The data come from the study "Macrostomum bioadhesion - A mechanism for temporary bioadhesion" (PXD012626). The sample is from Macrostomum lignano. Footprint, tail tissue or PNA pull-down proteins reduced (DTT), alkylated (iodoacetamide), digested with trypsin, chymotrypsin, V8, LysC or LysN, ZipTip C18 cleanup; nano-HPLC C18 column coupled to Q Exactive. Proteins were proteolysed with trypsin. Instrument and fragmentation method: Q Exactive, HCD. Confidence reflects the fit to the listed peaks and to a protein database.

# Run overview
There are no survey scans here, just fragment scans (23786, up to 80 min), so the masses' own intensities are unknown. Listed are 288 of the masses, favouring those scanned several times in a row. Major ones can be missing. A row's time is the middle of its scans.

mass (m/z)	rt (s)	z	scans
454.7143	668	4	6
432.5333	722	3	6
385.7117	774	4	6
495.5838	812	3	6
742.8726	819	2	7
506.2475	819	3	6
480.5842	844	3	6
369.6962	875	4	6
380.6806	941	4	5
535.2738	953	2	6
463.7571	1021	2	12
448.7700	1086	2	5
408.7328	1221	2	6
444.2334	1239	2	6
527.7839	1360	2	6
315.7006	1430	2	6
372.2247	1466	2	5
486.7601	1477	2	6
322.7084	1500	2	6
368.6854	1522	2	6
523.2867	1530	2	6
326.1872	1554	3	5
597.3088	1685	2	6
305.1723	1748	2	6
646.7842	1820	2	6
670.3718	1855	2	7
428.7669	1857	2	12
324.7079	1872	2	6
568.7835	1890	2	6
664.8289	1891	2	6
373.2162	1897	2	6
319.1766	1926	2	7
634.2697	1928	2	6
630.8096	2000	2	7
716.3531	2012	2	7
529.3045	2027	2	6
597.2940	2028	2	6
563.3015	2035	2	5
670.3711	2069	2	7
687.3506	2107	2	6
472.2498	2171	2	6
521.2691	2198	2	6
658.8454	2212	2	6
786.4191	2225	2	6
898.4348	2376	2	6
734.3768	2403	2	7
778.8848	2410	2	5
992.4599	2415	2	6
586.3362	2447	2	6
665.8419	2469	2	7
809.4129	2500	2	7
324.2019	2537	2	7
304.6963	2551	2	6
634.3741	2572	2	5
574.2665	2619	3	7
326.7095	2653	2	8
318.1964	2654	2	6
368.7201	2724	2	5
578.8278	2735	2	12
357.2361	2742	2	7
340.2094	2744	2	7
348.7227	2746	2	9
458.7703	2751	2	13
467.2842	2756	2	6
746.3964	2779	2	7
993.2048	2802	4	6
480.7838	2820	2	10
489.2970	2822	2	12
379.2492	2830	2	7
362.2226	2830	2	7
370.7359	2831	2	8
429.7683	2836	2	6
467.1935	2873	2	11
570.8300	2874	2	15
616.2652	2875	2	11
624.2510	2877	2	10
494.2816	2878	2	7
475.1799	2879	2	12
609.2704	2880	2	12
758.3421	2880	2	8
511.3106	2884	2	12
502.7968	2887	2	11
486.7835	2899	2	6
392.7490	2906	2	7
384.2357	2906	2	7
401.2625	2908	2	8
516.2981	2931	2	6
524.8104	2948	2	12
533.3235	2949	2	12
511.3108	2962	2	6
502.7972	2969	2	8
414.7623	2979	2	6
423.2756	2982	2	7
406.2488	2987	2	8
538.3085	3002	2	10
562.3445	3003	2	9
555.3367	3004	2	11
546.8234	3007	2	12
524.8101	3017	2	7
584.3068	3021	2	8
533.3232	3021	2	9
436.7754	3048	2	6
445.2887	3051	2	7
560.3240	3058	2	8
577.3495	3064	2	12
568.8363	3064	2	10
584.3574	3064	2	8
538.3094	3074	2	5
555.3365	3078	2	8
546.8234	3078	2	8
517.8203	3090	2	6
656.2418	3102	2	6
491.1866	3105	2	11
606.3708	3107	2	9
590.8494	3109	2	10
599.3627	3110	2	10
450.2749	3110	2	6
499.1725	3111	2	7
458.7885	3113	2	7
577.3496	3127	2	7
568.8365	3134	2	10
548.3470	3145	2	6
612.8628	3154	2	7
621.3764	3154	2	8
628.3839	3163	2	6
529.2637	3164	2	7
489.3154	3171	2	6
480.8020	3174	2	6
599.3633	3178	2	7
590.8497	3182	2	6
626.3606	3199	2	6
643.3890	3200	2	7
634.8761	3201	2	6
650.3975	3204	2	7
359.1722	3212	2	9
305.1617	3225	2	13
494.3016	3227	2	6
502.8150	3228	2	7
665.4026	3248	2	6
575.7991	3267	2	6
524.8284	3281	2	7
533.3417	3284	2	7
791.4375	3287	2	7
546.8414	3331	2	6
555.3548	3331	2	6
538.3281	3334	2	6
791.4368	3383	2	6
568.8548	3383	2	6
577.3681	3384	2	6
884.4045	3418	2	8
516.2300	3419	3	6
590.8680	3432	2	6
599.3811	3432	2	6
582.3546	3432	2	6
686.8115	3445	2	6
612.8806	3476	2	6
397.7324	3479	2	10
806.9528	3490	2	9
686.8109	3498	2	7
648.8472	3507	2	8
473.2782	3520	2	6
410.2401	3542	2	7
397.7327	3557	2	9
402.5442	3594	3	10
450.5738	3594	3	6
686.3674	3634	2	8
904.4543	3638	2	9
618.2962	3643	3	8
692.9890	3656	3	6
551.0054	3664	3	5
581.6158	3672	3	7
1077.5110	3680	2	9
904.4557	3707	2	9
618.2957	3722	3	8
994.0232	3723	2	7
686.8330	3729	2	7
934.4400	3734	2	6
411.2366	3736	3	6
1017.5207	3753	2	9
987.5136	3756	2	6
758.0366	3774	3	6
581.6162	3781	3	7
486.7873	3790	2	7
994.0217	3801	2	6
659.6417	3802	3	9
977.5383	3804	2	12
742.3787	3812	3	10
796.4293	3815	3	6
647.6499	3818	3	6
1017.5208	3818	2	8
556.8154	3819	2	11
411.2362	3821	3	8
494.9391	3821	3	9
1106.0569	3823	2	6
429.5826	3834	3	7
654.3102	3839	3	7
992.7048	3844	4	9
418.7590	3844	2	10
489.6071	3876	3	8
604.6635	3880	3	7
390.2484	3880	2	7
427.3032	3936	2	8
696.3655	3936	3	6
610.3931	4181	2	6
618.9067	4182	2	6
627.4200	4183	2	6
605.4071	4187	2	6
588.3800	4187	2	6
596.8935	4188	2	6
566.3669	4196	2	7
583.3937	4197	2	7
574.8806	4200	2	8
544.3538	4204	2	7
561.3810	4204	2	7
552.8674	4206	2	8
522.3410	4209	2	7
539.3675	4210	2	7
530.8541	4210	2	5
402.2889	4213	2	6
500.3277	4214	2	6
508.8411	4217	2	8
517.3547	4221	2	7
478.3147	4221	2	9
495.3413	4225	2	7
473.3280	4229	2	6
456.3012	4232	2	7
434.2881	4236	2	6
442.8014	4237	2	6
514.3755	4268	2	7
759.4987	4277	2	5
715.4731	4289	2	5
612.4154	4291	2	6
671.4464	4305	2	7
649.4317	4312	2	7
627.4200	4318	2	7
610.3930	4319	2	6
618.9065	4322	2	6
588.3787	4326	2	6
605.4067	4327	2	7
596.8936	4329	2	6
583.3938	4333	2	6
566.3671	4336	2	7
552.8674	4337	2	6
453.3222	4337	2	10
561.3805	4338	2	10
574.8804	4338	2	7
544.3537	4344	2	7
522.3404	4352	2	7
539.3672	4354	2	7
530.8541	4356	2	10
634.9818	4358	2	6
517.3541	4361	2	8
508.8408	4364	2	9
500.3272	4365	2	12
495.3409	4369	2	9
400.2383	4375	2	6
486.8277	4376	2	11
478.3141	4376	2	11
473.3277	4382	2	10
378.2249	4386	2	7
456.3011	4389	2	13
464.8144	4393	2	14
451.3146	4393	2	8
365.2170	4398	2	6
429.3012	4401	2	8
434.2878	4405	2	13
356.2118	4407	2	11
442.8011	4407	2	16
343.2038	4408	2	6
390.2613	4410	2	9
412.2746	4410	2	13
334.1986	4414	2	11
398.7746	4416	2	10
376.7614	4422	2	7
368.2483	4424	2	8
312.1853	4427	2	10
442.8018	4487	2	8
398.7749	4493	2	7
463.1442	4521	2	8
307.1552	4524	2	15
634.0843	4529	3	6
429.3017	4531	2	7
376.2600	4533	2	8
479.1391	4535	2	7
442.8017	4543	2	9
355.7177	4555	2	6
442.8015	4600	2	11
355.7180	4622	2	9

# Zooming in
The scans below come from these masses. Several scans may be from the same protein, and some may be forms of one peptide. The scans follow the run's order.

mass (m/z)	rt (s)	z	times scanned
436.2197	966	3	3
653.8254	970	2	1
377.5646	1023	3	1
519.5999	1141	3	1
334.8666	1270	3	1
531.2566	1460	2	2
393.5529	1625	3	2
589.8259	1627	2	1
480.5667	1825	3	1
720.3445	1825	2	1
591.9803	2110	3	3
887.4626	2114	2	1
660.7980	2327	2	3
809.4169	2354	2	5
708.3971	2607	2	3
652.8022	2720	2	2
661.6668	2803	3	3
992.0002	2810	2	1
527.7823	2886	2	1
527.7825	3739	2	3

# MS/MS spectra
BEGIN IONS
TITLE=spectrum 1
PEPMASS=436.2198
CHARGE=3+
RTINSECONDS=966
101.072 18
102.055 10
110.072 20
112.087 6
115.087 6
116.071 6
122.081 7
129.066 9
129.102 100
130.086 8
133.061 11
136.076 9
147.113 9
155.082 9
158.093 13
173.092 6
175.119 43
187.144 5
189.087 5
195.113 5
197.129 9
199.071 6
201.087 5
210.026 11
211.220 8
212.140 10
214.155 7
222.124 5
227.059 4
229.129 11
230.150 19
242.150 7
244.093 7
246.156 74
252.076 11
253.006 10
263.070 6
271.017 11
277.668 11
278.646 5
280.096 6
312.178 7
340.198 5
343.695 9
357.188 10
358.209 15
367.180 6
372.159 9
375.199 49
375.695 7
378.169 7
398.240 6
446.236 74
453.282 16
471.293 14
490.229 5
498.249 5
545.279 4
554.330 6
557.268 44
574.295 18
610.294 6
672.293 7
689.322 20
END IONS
Interpreted peaks: 101.07 is imm Q, 102.06 is imm E, 112.09 is imm R-17, 158.09 is y1-17, 173.09 is AE-28 internal, 175.12 is y1, 201.09 is AE internal, 212.14 is b2-18, 214.16 is QL-28 internal, 229.13 is y2-17, 230.15 is b2, 242.15 is QL internal, 244.09 is DQ internal, 246.16 is y2, 263.07 is M(ox)D internal, 278.65 is y5-18^2+, 340.20 is b3-18, 357.19 is y3-18, 358.21 is b3, 367.18 is b6^2+, 375.20 is y3, 446.24 is y4, 453.28 is b4-18, 471.29 is b4, 554.33 is b5-64, 557.27 is y5-17, 574.30 is y5, 672.29 is y6-17, 689.32 is y6
Peptide candidates:
1. TKQLM(ox)DQAEAR | 99%
Source protein: Ribosomal protein L19 (A0A1I8I4W7)

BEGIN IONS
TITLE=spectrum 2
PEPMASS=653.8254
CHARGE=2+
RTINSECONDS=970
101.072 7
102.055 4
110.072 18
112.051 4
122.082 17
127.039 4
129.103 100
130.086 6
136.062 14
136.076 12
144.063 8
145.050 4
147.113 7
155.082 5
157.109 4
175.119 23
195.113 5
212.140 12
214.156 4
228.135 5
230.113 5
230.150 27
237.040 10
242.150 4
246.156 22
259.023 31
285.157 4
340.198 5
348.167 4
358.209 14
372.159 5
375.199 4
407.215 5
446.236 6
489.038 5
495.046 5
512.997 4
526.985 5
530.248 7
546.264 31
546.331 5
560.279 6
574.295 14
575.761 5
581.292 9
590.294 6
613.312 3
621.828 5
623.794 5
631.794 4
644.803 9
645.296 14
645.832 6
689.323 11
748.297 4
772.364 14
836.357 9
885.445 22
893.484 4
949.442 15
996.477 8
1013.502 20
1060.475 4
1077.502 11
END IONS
The same neutral mass as scan 1, in a different charge state and at about the same time. The peaks in common include scan 1's b2, b3, y1, y2, y3, y4, y5 and y6.
Interpreted peaks: 101.07 is imm Q, 102.06 is imm E, 157.11 is y1-18, 175.12 is y1, 212.14 is b2-18, 230.15 is b2, 246.16 is y2, 340.20 is b3-18, 358.21 is b3, 375.20 is y3, 446.24 is y4, 530.25 is y9-18^2+, 574.30 is y5, 621.83 is parent-64^2+, 689.32 is y6, 772.36 is y7-64, 836.36 is y7, 885.45 is y8-64, 949.44 is y8, 1013.50 is y9-64, 1060.48 is y9-17, 1077.50 is y9
Peptide candidates:
1. TKQLM(ox)DQAEAR | 99%
Source protein: Ribosomal protein L19 (A0A1I8I4W7)

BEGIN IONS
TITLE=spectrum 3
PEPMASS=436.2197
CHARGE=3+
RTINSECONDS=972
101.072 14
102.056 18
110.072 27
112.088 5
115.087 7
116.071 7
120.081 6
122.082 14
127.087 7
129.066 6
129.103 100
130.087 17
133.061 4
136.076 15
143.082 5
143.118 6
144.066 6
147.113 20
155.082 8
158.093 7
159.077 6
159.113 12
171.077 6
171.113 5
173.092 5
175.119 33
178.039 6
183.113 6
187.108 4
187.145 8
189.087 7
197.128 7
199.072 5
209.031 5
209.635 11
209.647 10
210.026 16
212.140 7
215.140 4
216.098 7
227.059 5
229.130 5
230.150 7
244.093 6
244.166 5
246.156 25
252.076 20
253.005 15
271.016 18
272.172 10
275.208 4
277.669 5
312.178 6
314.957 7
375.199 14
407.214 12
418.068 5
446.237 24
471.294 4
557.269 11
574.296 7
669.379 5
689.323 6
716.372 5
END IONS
Same precursor as scan 1 and at about the same time. Shared peaks include that scan's b2, b4, y1, y2, y3, y4, y5 and y6.
Interpreted peaks: 101.07 is imm Q, 102.06 is imm E, 112.09 is imm R-17, 158.09 is y1-17, 175.12 is y1, 212.14 is b2-18, 229.13 is y2-17, 230.15 is b2, 246.16 is y2, 375.20 is y3, 446.24 is y4, 471.29 is b4, 557.27 is y5-17, 574.30 is y5, 689.32 is y6
Peptide candidates:
1. TKQLM(ox)DQAEAR | 98%
Source protein: Ribosomal protein L19 (A0A1I8I4W7)

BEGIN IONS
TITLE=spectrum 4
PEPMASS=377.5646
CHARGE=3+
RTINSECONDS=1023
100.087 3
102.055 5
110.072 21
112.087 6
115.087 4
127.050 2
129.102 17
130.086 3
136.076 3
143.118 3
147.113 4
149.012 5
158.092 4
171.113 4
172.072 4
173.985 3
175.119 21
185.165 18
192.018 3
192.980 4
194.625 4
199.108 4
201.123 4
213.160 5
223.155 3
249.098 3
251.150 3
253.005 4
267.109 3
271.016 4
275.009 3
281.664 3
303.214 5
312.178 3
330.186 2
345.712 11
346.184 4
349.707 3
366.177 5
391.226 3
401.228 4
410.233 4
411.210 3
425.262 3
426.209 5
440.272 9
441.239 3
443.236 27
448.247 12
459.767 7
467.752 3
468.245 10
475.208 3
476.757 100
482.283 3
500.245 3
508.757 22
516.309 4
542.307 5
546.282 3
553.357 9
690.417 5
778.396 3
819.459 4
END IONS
Interpreted peaks: 102.06 is imm E, 110.07 is imm H, 112.09 is imm R-17, 129.10 is y1-18, 130.09 is y1-17, 147.11 is y1, 185.17 is a2, 213.16 is b2, 303.21 is y2, 345.71 is y5^2+, 366.18 is VEH internal, 401.23 is y6-18^2+, 410.23 is y6^2+, 440.27 is y3, 459.77 is y7^2+, 516.31 is y8^2+, 553.36 is y4, 690.42 is y5, 819.46 is y6
Peptide candidates:
1. VLVEHIHRK | 99%
Source protein: Ribosomal protein L19 (A0A1I8I4W7)

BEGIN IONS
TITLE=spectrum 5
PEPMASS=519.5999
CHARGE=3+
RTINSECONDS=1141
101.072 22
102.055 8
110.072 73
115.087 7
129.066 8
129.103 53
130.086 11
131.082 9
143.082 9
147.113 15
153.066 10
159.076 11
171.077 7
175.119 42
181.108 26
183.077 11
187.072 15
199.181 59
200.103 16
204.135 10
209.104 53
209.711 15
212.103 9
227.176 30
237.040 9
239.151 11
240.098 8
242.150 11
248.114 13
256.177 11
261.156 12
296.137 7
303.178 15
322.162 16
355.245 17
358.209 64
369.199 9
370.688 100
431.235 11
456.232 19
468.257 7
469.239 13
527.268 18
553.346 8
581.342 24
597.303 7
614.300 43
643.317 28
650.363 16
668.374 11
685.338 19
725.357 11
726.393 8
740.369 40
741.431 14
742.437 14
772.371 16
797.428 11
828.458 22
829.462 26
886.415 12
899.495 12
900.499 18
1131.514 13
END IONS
Interpreted peaks: 101.07 is imm Q, 110.07 is imm H, 175.12 is y1, 199.18 is a2, 227.18 is b2, 369.20 is y3, 456.23 is y4, 527.27 is y5, 614.30 is y6, 685.34 is y7, 772.37 is y8, 886.42 is y9, 1131.51 is y12
Peptide candidates:
1. LLAQSSANSASASGHR | 99%
Source protein: DIRP domain-containing protein (BOX15_Mlig002749g1, A0A267GN63)
Probable second peptide in the scan: VRVPESM(ox)QQQPGGK/3 at m/z 519.60, with 147.11 is y1, 204.14 is y2, 256.18 is b2, 261.16 is y3, 355.25 is b3, 358.21 is y4, 581.34 is b5, 668.37 is b6

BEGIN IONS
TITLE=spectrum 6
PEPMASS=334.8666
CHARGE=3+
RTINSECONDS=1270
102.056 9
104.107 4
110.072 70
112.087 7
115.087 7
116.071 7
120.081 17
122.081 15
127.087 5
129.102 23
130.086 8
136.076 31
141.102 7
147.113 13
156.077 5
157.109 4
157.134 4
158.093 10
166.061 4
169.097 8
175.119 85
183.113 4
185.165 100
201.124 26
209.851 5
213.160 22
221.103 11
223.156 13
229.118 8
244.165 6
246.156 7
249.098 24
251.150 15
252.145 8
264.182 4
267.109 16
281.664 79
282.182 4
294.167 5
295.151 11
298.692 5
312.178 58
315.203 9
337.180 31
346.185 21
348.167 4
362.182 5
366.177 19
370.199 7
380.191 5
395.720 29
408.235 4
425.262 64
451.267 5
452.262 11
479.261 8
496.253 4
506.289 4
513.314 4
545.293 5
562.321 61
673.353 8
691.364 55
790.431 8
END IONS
Relative to scan 4, this peptide measures about 128.09 Da lighter. Shared peaks include that scan's b2. Moved by the same mass, divided by the ion's charge: that scan's y2 to 175.12 (y1 here), y3 to 312.18 (y2 here), y4 to 425.26 (y3 here), y5 to 562.32 (y4 here), y5^2+ to 281.66 (y4^2+ here).
Interpreted peaks: 102.06 is imm E, 110.07 is imm H, 112.09 is imm R-17, 157.11 is y1-18, 158.09 is y1-17, 175.12 is y1, 185.17 is a2, 201.12 is VE-28 internal, 213.16 is b2, 223.16 is HI-28 internal, 229.12 is VE internal, 249.10 is EH-18 internal, 251.15 is HI internal, 267.11 is EH internal, 281.66 is y4^2+, 294.17 is y2-18, 295.15 is y2-17, 312.18 is y2, 337.18 is y5-18^2+, 346.19 is y5^2+, 348.17 is VEH-18 internal, 362.18 is EHI-18 internal, 366.18 is VEH internal, 380.19 is EHI internal, 395.72 is y6^2+, 408.24 is y3-17, 425.26 is y3, 452.26 is y7^2+, 479.26 is LVEH internal, 545.29 is y4-17, 562.32 is y4, 673.35 is y5-18, 691.36 is y5, 790.43 is y6
Peptide candidates:
1. VLVEHIHR | 99%
Source protein: Ribosomal protein L19 (A0A1I8I4W7)

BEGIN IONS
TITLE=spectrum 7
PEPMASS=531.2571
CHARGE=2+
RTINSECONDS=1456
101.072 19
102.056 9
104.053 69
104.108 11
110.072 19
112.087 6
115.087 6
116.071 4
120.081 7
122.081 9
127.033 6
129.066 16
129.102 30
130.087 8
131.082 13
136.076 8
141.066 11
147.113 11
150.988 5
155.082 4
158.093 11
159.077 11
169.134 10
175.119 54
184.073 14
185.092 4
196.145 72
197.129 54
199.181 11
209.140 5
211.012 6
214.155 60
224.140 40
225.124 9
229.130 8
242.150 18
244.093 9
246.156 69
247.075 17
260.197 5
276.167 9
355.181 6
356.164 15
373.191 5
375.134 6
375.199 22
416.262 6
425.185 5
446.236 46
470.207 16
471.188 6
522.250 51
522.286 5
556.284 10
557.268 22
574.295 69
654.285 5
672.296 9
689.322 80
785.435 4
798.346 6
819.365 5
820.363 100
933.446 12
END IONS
Against scan 2, the neutral mass is about 245.14 Da lighter. The peaks in common include scan 2's y1, y2, y3, y4, y5 and y6.
Interpreted peaks: 101.07 is a1, 102.06 is imm E, 104.05 is imm M, 112.09 is imm R-17, 158.09 is y1-17, 175.12 is y1, 214.16 is a2, 224.14 is b2-18, 225.12 is b2-17, 229.13 is y2-17, 242.15 is b2, 244.09 is DQ internal, 246.16 is y2, 247.08 is MD internal, 355.18 is b3-18, 356.16 is b3-17, 373.19 is b3, 375.13 is MDQ internal, 375.20 is y3, 446.24 is y4, 470.21 is b4-18, 471.19 is b4-17, 522.25 is parent-18^2+, 556.28 is y5-18, 557.27 is y5-17, 574.30 is y5, 672.30 is y6-17, 689.32 is y6, 798.35 is b7-18, 820.36 is y7, 933.45 is y8
Peptide candidates:
1. QLMDQAEAR | 99%
Source protein: Ribosomal protein L19 (A0A1I8I4W7)

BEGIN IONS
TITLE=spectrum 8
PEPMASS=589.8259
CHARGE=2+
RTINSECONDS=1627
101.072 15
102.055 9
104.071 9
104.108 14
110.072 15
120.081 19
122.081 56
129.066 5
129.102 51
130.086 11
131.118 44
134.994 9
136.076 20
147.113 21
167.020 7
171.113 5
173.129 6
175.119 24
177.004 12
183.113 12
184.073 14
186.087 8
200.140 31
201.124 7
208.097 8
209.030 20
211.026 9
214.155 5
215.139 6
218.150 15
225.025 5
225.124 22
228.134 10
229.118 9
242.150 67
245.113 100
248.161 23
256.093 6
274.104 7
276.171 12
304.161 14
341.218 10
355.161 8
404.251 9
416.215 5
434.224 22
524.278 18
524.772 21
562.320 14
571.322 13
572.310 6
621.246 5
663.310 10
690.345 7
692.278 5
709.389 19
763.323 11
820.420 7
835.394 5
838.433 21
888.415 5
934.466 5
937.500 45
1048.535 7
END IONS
Interpreted peaks: 101.07 is imm Q, 102.06 is imm E, 120.08 is imm F, 129.10 is y1-18, 130.09 is y1-17, 147.11 is y1, 214.16 is a2, 225.12 is b2-17, 242.15 is b2, 248.16 is y2, 341.22 is b3, 416.22 is y4-18, 434.22 is y4, 524.28 is y9-18^2+, 524.77 is y9-17^2+, 562.32 is y5, 709.39 is y6, 820.42 is y7-18, 838.43 is y7, 937.50 is y8, 1048.54 is y9-17
Peptide candidates:
1. IQVEFKGETK | 99%
Source protein: Heat shock cognate 71 kDa protein (A0A1I8I9V9)

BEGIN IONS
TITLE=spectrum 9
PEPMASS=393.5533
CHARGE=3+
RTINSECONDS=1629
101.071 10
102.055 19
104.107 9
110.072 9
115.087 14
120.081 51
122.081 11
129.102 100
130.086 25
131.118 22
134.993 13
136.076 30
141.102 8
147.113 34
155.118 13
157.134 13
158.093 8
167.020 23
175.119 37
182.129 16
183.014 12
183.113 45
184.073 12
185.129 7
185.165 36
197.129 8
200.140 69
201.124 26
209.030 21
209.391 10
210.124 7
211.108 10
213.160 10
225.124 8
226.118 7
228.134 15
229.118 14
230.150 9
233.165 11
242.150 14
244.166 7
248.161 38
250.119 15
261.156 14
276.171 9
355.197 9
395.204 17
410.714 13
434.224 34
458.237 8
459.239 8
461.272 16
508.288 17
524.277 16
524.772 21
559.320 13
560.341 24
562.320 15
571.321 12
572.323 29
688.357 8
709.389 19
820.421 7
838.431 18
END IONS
Same neutral mass as scan 8, in a different charge state and at about the same time. Recurring here: scan 8's b2, y1, y2, y4, y5, y6 and y7.
Interpreted peaks: 101.07 is imm Q, 102.06 is imm E, 120.08 is imm F, 129.10 is y1-18, 130.09 is y1-17, 147.11 is y1, 225.12 is b2-17, 230.15 is y2-18, 242.15 is b2, 248.16 is y2, 355.20 is y6^2+, 410.71 is y7-18^2+, 434.22 is y4, 524.28 is y9-18^2+, 524.77 is y9-17^2+, 562.32 is y5, 709.39 is y6, 820.42 is y7-18, 838.43 is y7
Peptide candidates:
1. IQVEFKGETK | 99%
Source protein: Heat shock cognate 71 kDa protein (A0A1I8I9V9)

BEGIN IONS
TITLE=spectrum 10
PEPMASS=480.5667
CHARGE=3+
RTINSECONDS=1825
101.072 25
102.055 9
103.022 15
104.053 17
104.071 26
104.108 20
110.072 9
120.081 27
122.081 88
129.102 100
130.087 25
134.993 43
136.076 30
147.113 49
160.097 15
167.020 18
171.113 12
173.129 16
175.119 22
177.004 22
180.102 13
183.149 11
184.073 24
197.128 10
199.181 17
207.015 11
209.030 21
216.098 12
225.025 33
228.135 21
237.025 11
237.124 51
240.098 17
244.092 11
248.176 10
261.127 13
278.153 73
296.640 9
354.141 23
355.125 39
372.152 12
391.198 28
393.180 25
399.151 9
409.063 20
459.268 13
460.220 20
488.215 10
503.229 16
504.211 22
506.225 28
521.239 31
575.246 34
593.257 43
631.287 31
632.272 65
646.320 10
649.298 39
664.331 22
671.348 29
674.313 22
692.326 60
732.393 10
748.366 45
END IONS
Interpreted peaks: 101.07 is imm Q, 104.05 is imm M, 120.08 is imm F, 129.10 is y1-18, 130.09 is y1-17, 147.11 is y1, 216.10 is QD-28 internal, 228.14 is VQ internal, 244.09 is QD internal, 248.18 is a2, 278.15 is y2, 372.15 is QQD internal, 391.20 is b3, 393.18 is y3, 488.22 is b4-18, 503.23 is y4-18, 504.21 is y4-17, 506.23 is b4, 521.24 is y4, 575.25 is b5-18, 593.26 is b5, 631.29 is y5-18, 632.27 is y5-17, 649.30 is y5, 664.33 is a6, 674.31 is b6-18, 692.33 is b6, 748.37 is y6
Peptide candidates:
1. KFDDSVVQQDMK | 99%
Source protein: Heat shock cognate 71 kDa protein (A0A1I8I9V9)

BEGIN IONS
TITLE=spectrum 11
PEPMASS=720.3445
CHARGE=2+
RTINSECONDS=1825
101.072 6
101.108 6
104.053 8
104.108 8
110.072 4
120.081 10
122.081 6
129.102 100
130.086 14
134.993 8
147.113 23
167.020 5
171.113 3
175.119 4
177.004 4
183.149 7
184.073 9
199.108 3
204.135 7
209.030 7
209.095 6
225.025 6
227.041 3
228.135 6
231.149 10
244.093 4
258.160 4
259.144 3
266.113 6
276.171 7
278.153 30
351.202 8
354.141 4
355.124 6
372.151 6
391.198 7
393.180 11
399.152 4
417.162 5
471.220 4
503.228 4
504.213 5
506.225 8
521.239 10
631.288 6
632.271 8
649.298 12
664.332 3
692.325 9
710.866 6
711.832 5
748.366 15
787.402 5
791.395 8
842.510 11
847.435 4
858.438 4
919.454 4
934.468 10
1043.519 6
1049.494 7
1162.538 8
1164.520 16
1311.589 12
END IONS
The same neutral mass as scan 10, in a different charge state and at about the same time. The peaks in common include scan 10's b4, b6, y1, y2, y3, y4, y5 and y6.
Interpreted peaks: 101.07 is imm Q, 101.11 is a1, 104.05 is imm M, 120.08 is imm F, 129.10 is y1-18, 130.09 is y1-17, 147.11 is y1, 228.14 is VQ internal, 244.09 is QD internal, 258.16 is b2-18, 259.14 is b2-17, 276.17 is b2, 278.15 is y2, 372.15 is QQD internal, 391.20 is b3, 393.18 is y3, 417.16 is DDSV internal, 471.22 is VQQD internal, 503.23 is y4-18, 504.21 is y4-17, 506.23 is b4, 521.24 is y4, 631.29 is y5-18, 632.27 is y5-17, 649.30 is y5, 664.33 is a6, 692.33 is b6, 711.83 is parent-17^2+, 748.37 is y6, 791.40 is b7, 847.44 is y7, 919.45 is b8, 934.47 is y8, 1049.49 is y9, 1162.54 is b10, 1164.52 is y10, 1311.59 is y11
Peptide candidates:
1. KFDDSVVQQDMK | 99%
Source protein: Heat shock cognate 71 kDa protein (A0A1I8I9V9)

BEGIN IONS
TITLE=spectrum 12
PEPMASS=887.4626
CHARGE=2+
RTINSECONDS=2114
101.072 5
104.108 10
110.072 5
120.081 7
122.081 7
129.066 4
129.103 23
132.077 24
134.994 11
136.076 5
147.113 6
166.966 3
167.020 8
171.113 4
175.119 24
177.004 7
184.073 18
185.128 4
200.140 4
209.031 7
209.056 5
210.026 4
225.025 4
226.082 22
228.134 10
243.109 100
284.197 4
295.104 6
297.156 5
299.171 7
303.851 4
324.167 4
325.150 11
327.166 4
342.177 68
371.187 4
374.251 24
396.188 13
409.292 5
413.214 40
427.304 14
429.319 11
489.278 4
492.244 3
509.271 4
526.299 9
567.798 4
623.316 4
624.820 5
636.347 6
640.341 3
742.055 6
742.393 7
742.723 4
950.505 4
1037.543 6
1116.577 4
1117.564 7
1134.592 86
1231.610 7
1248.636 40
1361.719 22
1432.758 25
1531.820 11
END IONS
Interpreted peaks: 101.07 is imm Q, 120.08 is imm F, 171.11 is VA internal, 175.12 is y1, 185.13 is AL internal, 200.14 is AK internal, 226.08 is b2-17, 228.13 is QV internal, 243.11 is b2, 284.20 is VAL internal, 299.17 is QVA internal, 324.17 is b3-18, 325.15 is b3-17, 342.18 is b3, 374.25 is y3, 396.19 is b4-17, 413.21 is b4, 489.28 is y4, 509.27 is b5-17, 526.30 is b5, 567.80 is y10^2+, 623.32 is b6-17, 624.82 is y11^2+, 636.35 is y5, 640.34 is b6, 950.51 is y8, 1037.54 is y9, 1116.58 is y10-18, 1117.56 is y10-17, 1134.59 is y10, 1231.61 is y11-17, 1248.64 is y11, 1361.72 is y12, 1432.76 is y13, 1531.82 is y14
Peptide candidates:
1. NQVALNPSNTVFDAKR | 90%
Source protein: Heat shock cognate 71 kDa protein (A0A1I8I9V9)

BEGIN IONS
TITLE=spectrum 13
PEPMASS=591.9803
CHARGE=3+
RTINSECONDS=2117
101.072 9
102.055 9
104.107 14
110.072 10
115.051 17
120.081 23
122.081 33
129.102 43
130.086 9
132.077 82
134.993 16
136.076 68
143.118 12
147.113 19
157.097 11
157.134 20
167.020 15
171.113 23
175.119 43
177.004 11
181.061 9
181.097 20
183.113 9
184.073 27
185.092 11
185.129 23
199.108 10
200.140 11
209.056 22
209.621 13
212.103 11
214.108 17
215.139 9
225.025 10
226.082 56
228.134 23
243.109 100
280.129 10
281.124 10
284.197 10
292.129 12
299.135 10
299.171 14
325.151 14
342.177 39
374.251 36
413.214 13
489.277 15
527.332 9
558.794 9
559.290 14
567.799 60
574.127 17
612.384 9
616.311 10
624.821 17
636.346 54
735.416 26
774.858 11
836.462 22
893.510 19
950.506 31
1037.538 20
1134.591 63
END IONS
The same neutral mass as scan 12, at another charge and at about the same time. The peaks in common include that scan's y3, y4, y5, y8, y9, y10, y10^2+ and y11^2+.
Interpreted peaks: 101.07 is imm Q, 120.08 is imm F, 143.12 is VA-28 internal, 157.10 is PS-28 internal, 157.13 is AL-28 internal, 171.11 is VA internal, 175.12 is y1, 185.09 is PS internal, 185.13 is AL internal, 200.14 is AK internal, 212.10 is NP internal, 226.08 is b2-17, 228.13 is QV internal, 243.11 is b2, 281.12 is NPS-18 internal, 284.20 is VAL internal, 299.14 is NPS internal, 299.17 is QVA internal, 325.15 is b3-17, 342.18 is b3, 374.25 is y3, 413.21 is b4, 489.28 is y4, 558.79 is y10-18^2+, 559.29 is y10-17^2+, 567.80 is y10^2+, 616.31 is y11-17^2+, 624.82 is y11^2+, 636.35 is y5, 735.42 is y6, 836.46 is y7, 950.51 is y8, 1037.54 is y9, 1134.59 is y10
Peptide candidates:
1. NQVALNPSNTVFDAKR | 99%
Source protein: Heat shock cognate 71 kDa protein (A0A1I8I9V9)

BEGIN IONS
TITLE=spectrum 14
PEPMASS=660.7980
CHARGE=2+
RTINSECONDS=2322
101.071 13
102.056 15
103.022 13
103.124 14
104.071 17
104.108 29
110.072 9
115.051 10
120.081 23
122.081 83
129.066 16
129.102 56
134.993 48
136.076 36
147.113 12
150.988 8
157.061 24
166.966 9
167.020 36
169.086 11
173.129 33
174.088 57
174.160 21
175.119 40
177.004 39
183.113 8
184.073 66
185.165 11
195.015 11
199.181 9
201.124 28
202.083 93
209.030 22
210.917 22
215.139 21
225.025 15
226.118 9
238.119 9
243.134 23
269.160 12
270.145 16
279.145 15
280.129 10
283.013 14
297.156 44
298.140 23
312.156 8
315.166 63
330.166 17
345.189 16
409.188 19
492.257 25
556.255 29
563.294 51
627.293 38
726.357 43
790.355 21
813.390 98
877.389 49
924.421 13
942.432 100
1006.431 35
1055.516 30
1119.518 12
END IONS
Interpreted peaks: 102.06 is imm E, 120.08 is imm F, 136.08 is imm Y, 174.09 is a2, 175.12 is y1, 184.07 is b2-18, 202.08 is b2, 297.16 is b3-18, 298.14 is b3-17, 312.16 is SLE-18 internal, 315.17 is b3, 330.17 is SLE internal, 345.19 is y3-64, 409.19 is y3, 492.26 is y4-64, 556.26 is y4, 563.29 is y5-64, 627.29 is y5, 726.36 is y6-64, 790.36 is y6, 813.39 is y7-64, 877.39 is y7, 942.43 is y8-64, 1006.43 is y8, 1055.52 is y9-64, 1119.52 is y9
Peptide candidates:
1. NSLESYAFSM(ox)R | 99%
Source protein: Heat shock cognate 71 kDa protein (A0A1I8I9V9)

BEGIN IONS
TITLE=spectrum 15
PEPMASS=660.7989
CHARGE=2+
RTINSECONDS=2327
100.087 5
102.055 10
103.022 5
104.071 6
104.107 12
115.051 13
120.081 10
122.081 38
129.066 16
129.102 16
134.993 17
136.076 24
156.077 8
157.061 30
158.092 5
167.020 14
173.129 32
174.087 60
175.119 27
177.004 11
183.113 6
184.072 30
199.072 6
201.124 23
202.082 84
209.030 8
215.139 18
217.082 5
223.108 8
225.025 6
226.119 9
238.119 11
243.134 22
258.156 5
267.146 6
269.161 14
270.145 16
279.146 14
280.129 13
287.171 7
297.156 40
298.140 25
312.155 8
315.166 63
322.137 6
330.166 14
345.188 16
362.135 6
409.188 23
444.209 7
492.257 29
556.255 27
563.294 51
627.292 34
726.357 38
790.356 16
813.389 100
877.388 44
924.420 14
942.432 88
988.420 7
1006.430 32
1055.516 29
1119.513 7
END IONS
Same precursor as scan 14 and at about the same time. Shared peaks include scan 14's y1, y3, y4, y5, y6, y7, y8 and y9.
Interpreted peaks: 102.06 is imm E, 120.08 is imm F, 136.08 is imm Y, 158.09 is y1-17, 173.13 is SL-28 internal, 174.09 is a2, 175.12 is y1, 183.11 is SL-18 internal, 184.07 is b2-18, 199.07 is ES-18 internal, 201.12 is SL internal, 202.08 is b2, 215.14 is LE-28 internal, 217.08 is ES internal, 243.13 is LE internal, 258.16 is y2-64, 287.17 is a3, 297.16 is b3-18, 298.14 is b3-17, 312.16 is SLE-18 internal, 315.17 is b3, 330.17 is SLE internal, 345.19 is y3-64, 409.19 is y3, 444.21 is b4, 492.26 is y4-64, 556.26 is y4, 563.29 is y5-64, 627.29 is y5, 726.36 is y6-64, 790.36 is y6, 813.39 is y7-64, 877.39 is y7, 942.43 is y8-64, 988.42 is y8-18, 1006.43 is y8, 1055.52 is y9-64, 1119.51 is y9
Peptide candidates:
1. NSLESYAFSM(ox)R | 99%
Source protein: Heat shock cognate 71 kDa protein (A0A1I8I9V9)

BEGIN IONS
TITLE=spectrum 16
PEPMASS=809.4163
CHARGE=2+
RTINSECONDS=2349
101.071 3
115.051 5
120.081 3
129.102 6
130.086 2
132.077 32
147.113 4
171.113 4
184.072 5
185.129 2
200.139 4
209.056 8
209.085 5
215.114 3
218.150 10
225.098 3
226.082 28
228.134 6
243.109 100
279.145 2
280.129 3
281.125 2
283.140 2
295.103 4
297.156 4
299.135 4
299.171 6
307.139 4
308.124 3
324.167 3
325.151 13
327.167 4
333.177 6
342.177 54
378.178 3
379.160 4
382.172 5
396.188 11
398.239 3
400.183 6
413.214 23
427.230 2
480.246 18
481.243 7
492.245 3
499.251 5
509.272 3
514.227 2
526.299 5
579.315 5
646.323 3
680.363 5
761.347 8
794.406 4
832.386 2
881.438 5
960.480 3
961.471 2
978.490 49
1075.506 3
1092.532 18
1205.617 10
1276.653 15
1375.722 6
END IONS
Compared with scan 12, the neutral mass is about 156.09 Da lighter. The peaks in common include scan 12's b2, b3, b4 and b5. Shifted by that mass: scan 12's y4 to 333.18 (y3 here), y5 to 480.25 (y4 here), y8 to 794.41 (y7 here), y9 to 881.44 (y8 here), y10 to 978.49 (y9 here).
Interpreted peaks: 101.07 is imm Q, 120.08 is imm F, 129.10 is y1-18, 130.09 is y1-17, 147.11 is y1, 171.11 is VA internal, 185.13 is AL internal, 200.14 is y2-18, 215.11 is a2, 218.15 is y2, 225.10 is b2-18, 226.08 is b2-17, 228.13 is QV internal, 243.11 is b2, 281.13 is NPS-18 internal, 299.14 is NPS internal, 299.17 is QVA internal, 324.17 is b3-18, 325.15 is b3-17, 333.18 is y3, 342.18 is b3, 396.19 is b4-17, 398.24 is VALN internal, 400.18 is PSNT internal, 413.21 is b4, 480.25 is y4, 499.25 is PSNTV internal, 509.27 is b5-17, 526.30 is b5, 579.32 is y5, 646.32 is PSNTVF internal, 680.36 is y6, 794.41 is y7, 881.44 is y8, 960.48 is y9-18, 961.47 is y9-17, 978.49 is y9, 1075.51 is y10-17, 1092.53 is y10, 1205.62 is y11, 1276.65 is y12, 1375.72 is y13
Peptide candidates:
1. NQVALNPSNTVFDAK | 99%
Source protein: Heat shock cognate 71 kDa protein (A0A1I8I9V9)

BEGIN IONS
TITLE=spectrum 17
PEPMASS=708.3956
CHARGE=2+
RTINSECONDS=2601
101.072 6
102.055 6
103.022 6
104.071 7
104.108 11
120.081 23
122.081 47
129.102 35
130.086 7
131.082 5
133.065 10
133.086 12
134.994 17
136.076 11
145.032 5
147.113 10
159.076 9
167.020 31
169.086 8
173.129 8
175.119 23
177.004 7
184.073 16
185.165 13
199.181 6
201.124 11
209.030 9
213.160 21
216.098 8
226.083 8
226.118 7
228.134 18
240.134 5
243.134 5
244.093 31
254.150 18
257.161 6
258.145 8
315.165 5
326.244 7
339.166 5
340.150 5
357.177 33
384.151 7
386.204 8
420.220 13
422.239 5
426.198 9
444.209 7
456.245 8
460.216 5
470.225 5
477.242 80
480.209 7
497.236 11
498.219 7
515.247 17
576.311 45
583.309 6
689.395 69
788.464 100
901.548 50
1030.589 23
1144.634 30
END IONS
Interpreted peaks: 102.06 is imm E, 131.08 is a2, 159.08 is b2, 173.13 is SI-28 internal, 175.12 is y1, 185.17 is IV-28 internal, 201.12 is SI internal, 213.16 is IV internal, 216.10 is NE-28 internal, 226.08 is NE-18 internal, 228.13 is IN internal, 243.13 is EI internal, 244.09 is NE internal, 254.15 is b3-18, 315.17 is SIN internal, 326.24 is IVL internal, 339.17 is INE-18 internal, 357.18 is INE internal, 386.20 is b4, 420.22 is y4, 444.21 is SINE internal, 456.25 is NEIV internal, 460.22 is y5-17, 477.24 is y5, 497.24 is b5-18, 498.22 is b5-17, 515.25 is b5, 576.31 is y6, 689.40 is y7, 788.46 is y8, 901.55 is y9, 1030.59 is y10, 1144.63 is y11
Peptide candidates:
1. ASINEIVLVGGSTR | 99%
Source protein: Heat shock cognate 71 kDa protein (A0A1I8I9V9)

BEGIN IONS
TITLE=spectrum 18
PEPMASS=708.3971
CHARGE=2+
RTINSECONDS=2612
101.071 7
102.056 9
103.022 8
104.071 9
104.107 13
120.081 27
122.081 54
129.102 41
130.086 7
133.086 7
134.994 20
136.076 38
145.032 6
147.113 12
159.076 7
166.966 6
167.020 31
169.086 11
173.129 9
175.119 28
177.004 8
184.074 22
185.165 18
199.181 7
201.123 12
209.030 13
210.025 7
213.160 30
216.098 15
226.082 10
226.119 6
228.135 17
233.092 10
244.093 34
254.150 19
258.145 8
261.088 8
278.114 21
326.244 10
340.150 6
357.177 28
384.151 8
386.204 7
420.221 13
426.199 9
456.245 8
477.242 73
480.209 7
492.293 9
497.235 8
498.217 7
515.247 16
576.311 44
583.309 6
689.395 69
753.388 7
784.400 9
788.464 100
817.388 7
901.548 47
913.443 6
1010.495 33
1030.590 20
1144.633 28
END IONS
The same precursor as scan 17 and at about the same time. Shared peaks include that scan's y4, y5, y6, y7, y8, y9, y10 and y11.
Interpreted peaks: 102.06 is imm E, 159.08 is b2, 173.13 is SI-28 internal, 175.12 is y1, 185.17 is IV-28 internal, 201.12 is SI internal, 213.16 is IV internal, 216.10 is NE-28 internal, 226.08 is NE-18 internal, 228.14 is IN internal, 244.09 is NE internal, 254.15 is b3-18, 326.24 is IVL internal, 357.18 is INE internal, 386.20 is b4, 420.22 is y4, 456.25 is NEIV internal, 477.24 is y5, 497.24 is b5-18, 498.22 is b5-17, 515.25 is b5, 576.31 is y6, 689.40 is y7, 788.46 is y8, 901.55 is y9, 1030.59 is y10, 1144.63 is y11
Peptide candidates:
1. ASINEIVLVGGSTR | 99%
Source protein: Heat shock cognate 71 kDa protein (A0A1I8I9V9)

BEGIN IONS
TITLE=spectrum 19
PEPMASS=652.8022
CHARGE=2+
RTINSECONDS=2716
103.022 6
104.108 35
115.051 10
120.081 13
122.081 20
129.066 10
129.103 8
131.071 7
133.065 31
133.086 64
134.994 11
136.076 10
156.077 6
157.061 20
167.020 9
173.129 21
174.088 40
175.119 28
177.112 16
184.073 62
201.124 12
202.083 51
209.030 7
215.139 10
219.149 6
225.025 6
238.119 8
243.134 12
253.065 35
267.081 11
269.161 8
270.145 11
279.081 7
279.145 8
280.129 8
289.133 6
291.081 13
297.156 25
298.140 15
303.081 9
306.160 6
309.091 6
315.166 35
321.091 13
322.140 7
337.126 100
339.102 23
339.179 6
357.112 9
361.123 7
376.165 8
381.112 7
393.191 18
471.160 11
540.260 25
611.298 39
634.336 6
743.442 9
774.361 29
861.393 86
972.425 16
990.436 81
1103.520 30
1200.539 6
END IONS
Compared with scan 14, the neutral mass is about 15.99 Da lighter. The peaks in common include scan 14's b2, b3 and y1. Moved by the same mass: that scan's y3 to 393.19, y4 to 540.26, y5 to 611.30, y6 to 774.36, y7 to 861.39.
Interpreted peaks: 120.08 is imm F, 136.08 is imm Y, 173.13 is SL-28 internal, 174.09 is a2, 175.12 is y1, 184.07 is b2-18, 201.12 is SL internal, 202.08 is b2, 215.14 is LE-28 internal, 243.13 is LE internal, 289.13 is y2-17, 297.16 is b3-18, 298.14 is b3-17, 306.16 is y2, 315.17 is b3, 322.14 is SYA internal, 376.17 is y3-17, 393.19 is y3, 540.26 is y4, 611.30 is y5, 774.36 is y6, 861.39 is y7, 972.43 is y8-18, 990.44 is y8, 1103.52 is y9
Peptide candidates:
1. NSLESYAFSMR | 99%
Source protein: Heat shock cognate 71 kDa protein (A0A1I8I9V9)

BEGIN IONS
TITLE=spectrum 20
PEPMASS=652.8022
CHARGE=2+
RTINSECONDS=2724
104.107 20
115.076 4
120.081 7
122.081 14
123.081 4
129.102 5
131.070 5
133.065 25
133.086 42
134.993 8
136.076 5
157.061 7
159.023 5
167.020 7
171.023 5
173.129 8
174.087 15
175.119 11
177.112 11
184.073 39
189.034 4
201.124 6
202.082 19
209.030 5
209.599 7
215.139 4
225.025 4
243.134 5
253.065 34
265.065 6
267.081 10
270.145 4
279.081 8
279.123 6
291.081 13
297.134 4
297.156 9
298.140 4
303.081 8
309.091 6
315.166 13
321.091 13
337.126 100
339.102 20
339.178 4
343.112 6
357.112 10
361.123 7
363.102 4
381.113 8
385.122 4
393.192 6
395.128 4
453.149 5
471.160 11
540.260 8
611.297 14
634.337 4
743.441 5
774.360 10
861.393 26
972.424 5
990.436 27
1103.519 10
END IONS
The same precursor as scan 19 and at about the same time. Recurring here: scan 19's y1, y3, y4, y5, y6, y7, y8 and y9.
Interpreted peaks: 120.08 is imm F, 136.08 is imm Y, 174.09 is a2, 175.12 is y1, 184.07 is b2-18, 202.08 is b2, 297.16 is b3-18, 298.14 is b3-17, 315.17 is b3, 393.19 is y3, 540.26 is y4, 611.30 is y5, 774.36 is y6, 861.39 is y7, 972.42 is y8-18, 990.44 is y8, 1103.52 is y9
Peptide candidates:
1. NSLESYAFSMR | 99%
Source protein: Heat shock cognate 71 kDa protein (A0A1I8I9V9)

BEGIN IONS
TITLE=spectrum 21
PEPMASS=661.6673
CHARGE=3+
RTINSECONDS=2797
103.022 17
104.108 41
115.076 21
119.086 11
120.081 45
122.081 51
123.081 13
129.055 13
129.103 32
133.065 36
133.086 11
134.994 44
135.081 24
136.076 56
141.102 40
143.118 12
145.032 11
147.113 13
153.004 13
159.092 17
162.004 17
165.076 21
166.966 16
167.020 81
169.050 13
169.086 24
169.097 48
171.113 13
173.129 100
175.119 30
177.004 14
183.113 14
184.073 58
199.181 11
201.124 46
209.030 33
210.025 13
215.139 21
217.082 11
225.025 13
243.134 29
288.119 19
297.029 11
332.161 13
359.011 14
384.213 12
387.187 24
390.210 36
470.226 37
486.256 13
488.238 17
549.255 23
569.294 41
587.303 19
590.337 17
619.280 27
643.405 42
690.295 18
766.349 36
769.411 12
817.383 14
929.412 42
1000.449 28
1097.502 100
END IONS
Interpreted peaks: 120.08 is imm F, 136.08 is imm Y, 141.10 is PA-28 internal, 143.12 is AV-28 internal, 169.10 is PA internal, 171.11 is AV internal, 173.13 is a2, 175.12 is y1, 183.11 is b2-18, 201.12 is b2, 217.08 is TD internal, 288.12 is TDA internal, 332.16 is PAY internal, 387.19 is VTDA internal, 390.21 is y3, 470.23 is b5-18, 488.24 is b5, 549.26 is y9^2+, 569.29 is b6-18, 587.30 is b6, 619.28 is y5, 766.35 is y6, 769.41 is b8-18, 929.41 is y7, 1000.45 is y8, 1097.50 is y9
Peptide candidates:
1. TVTDAVVTVPAYFNDSQR | 99%
Source protein: Heat shock cognate 71 kDa protein (A0A1I8I9V9)

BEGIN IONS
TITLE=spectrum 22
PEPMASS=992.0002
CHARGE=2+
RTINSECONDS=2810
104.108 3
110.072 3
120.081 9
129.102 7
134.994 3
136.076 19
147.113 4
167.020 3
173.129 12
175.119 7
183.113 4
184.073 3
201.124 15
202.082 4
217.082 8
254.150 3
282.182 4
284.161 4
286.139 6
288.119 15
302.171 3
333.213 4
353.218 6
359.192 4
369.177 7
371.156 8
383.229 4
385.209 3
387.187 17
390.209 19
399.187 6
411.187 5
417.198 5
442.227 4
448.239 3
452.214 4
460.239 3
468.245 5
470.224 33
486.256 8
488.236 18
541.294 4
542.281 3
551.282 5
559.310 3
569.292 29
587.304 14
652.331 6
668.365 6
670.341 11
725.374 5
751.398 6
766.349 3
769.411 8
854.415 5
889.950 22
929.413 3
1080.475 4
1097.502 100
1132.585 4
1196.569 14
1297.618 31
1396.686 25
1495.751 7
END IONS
Same neutral mass as scan 21, in a different charge state and at about the same time. Shared peaks include scan 21's b2, b5, b6, y1, y3, y6, y7 and y9.
Interpreted peaks: 120.08 is imm F, 136.08 is imm Y, 173.13 is a2, 175.12 is y1, 183.11 is b2-18, 201.12 is b2, 217.08 is TD internal, 284.16 is b3-18, 286.14 is DAV internal, 288.12 is TDA internal, 302.17 is b3, 385.21 is DAVV internal, 387.19 is VTDA internal, 390.21 is y3, 399.19 is b4-18, 417.20 is b4, 460.24 is a5, 470.22 is b5-18, 488.24 is b5, 559.31 is a6, 569.29 is b6-18, 587.30 is b6, 668.37 is b7-18, 766.35 is y6, 769.41 is b8-18, 929.41 is y7, 1080.48 is y9-17, 1097.50 is y9, 1196.57 is y10, 1297.62 is y11, 1396.69 is y12, 1495.75 is y13
Peptide candidates:
1. TVTDAVVTVPAYFNDSQR | 99%
Source protein: Heat shock cognate 71 kDa protein (A0A1I8I9V9)

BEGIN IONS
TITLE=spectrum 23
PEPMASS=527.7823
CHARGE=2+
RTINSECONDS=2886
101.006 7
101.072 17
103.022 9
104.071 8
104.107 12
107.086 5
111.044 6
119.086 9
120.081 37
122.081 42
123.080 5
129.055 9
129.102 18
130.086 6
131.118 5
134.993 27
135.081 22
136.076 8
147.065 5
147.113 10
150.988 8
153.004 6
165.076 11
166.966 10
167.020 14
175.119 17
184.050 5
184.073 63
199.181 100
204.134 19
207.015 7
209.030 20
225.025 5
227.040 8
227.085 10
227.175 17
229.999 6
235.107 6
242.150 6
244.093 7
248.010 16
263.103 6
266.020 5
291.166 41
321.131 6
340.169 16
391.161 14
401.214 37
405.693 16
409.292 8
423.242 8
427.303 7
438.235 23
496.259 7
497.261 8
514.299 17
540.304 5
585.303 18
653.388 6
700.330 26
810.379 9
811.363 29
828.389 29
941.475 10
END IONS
Interpreted peaks: 101.07 is imm Q, 120.08 is imm F, 129.10 is y1-18, 130.09 is y1-17, 147.11 is y1, 199.18 is a2, 204.13 is y2, 227.18 is b2, 291.17 is y3, 391.16 is QDF internal, 405.69 is y7-18^2+, 438.24 is y4, 585.30 is y5, 700.33 is y6, 810.38 is y7-18, 811.36 is y7-17, 828.39 is y7, 941.48 is y8
Peptide candidates:
1. LLQDFFSGK | 99%
Source protein: Heat shock cognate 71 kDa protein (A0A1I8I9V9)

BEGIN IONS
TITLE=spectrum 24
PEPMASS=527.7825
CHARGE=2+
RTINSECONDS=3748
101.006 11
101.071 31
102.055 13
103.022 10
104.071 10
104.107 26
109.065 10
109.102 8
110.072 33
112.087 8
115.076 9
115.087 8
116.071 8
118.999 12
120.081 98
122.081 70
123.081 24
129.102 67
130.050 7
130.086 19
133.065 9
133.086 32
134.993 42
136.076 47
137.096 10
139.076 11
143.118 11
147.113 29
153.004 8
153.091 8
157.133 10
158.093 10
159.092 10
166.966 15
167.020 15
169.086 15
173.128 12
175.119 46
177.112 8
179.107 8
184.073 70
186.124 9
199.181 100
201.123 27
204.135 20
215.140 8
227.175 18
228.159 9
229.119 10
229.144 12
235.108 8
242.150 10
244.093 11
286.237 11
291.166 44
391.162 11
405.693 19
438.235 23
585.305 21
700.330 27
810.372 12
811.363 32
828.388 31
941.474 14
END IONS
The same precursor as scan 23, but 14 min later. Recurring here: that scan's y1, y2, y3, y4, y5, y6, y7 and y8.
Interpreted peaks: 101.07 is imm Q, 120.08 is imm F, 129.10 is y1-18, 130.09 is y1-17, 147.11 is y1, 186.12 is y2-18, 199.18 is a2, 204.14 is y2, 227.18 is b2, 291.17 is y3, 391.16 is QDF internal, 405.69 is y7-18^2+, 438.24 is y4, 585.31 is y5, 700.33 is y6, 810.37 is y7-18, 811.36 is y7-17, 828.39 is y7, 941.47 is y8
Peptide candidates:
1. LLQDFFSGK | 99%
Source protein: Heat shock cognate 71 kDa protein (A0A1I8I9V9)

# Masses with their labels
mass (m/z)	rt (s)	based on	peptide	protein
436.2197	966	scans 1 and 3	TKQLM(ox)DQAEAR	Ribosomal protein L19 (A0A1I8I4W7)
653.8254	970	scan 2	TKQLM(ox)DQAEAR	Ribosomal protein L19 (A0A1I8I4W7)
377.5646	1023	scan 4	VLVEHIHRK	Ribosomal protein L19 (A0A1I8I4W7)
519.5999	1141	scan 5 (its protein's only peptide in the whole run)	LLAQSSANSASASGHR	DIRP domain-containing protein (A0A267GN63) (rests on one peptide)
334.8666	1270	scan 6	VLVEHIHR	Ribosomal protein L19 (A0A1I8I4W7)
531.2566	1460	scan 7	QLMDQAEAR	Ribosomal protein L19 (A0A1I8I4W7)
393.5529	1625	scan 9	IQVEFKGETK	Heat shock cognate 71 kDa protein (A0A1I8I9V9)
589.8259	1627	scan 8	IQVEFKGETK	Heat shock cognate 71 kDa protein (A0A1I8I9V9)
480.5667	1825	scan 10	KFDDSVVQQDMK	Heat shock cognate 71 kDa protein (A0A1I8I9V9)
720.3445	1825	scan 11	KFDDSVVQQDMK	Heat shock cognate 71 kDa protein (A0A1I8I9V9)
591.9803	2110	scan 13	NQVALNPSNTVFDAKR	Heat shock cognate 71 kDa protein (A0A1I8I9V9)
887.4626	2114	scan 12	NQVALNPSNTVFDAKR	Heat shock cognate 71 kDa protein (A0A1I8I9V9)
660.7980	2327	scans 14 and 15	NSLESYAFSM(ox)R	Heat shock cognate 71 kDa protein (A0A1I8I9V9)
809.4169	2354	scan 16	NQVALNPSNTVFDAK	Heat shock cognate 71 kDa protein (A0A1I8I9V9)
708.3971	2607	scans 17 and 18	ASINEIVLVGGSTR	Heat shock cognate 71 kDa protein (A0A1I8I9V9)
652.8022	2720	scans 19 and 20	NSLESYAFSMR	Heat shock cognate 71 kDa protein (A0A1I8I9V9)
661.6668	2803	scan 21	TVTDAVVTVPAYFNDSQR	Heat shock cognate 71 kDa protein (A0A1I8I9V9)
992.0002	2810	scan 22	TVTDAVVTVPAYFNDSQR	Heat shock cognate 71 kDa protein (A0A1I8I9V9)
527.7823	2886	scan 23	LLQDFFSGK	Heat shock cognate 71 kDa protein (A0A1I8I9V9)
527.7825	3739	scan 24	LLQDFFSGK	Heat shock cognate 71 kDa protein (A0A1I8I9V9)

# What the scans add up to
- Scans 1, 2, 3, 4, 6 and 7: 4 peptides of Ribosomal protein L19 (A0A1I8I4W7). These scans cover residues 1692-1700 and 1707-1717 of its 2289 residues.
- Scans 8, 9, 10, 11, 12, 13, 14, 15, 16, 17, 18, 19, 20, 21, 22, 23 and 24: 8 peptides of Heat shock cognate 71 kDa protein (A0A1I8I9V9). These scans cover residues 57-72, 77-88, 103-112, 138-155, 329-342, 349-357 and 540-550 of its 659 residues.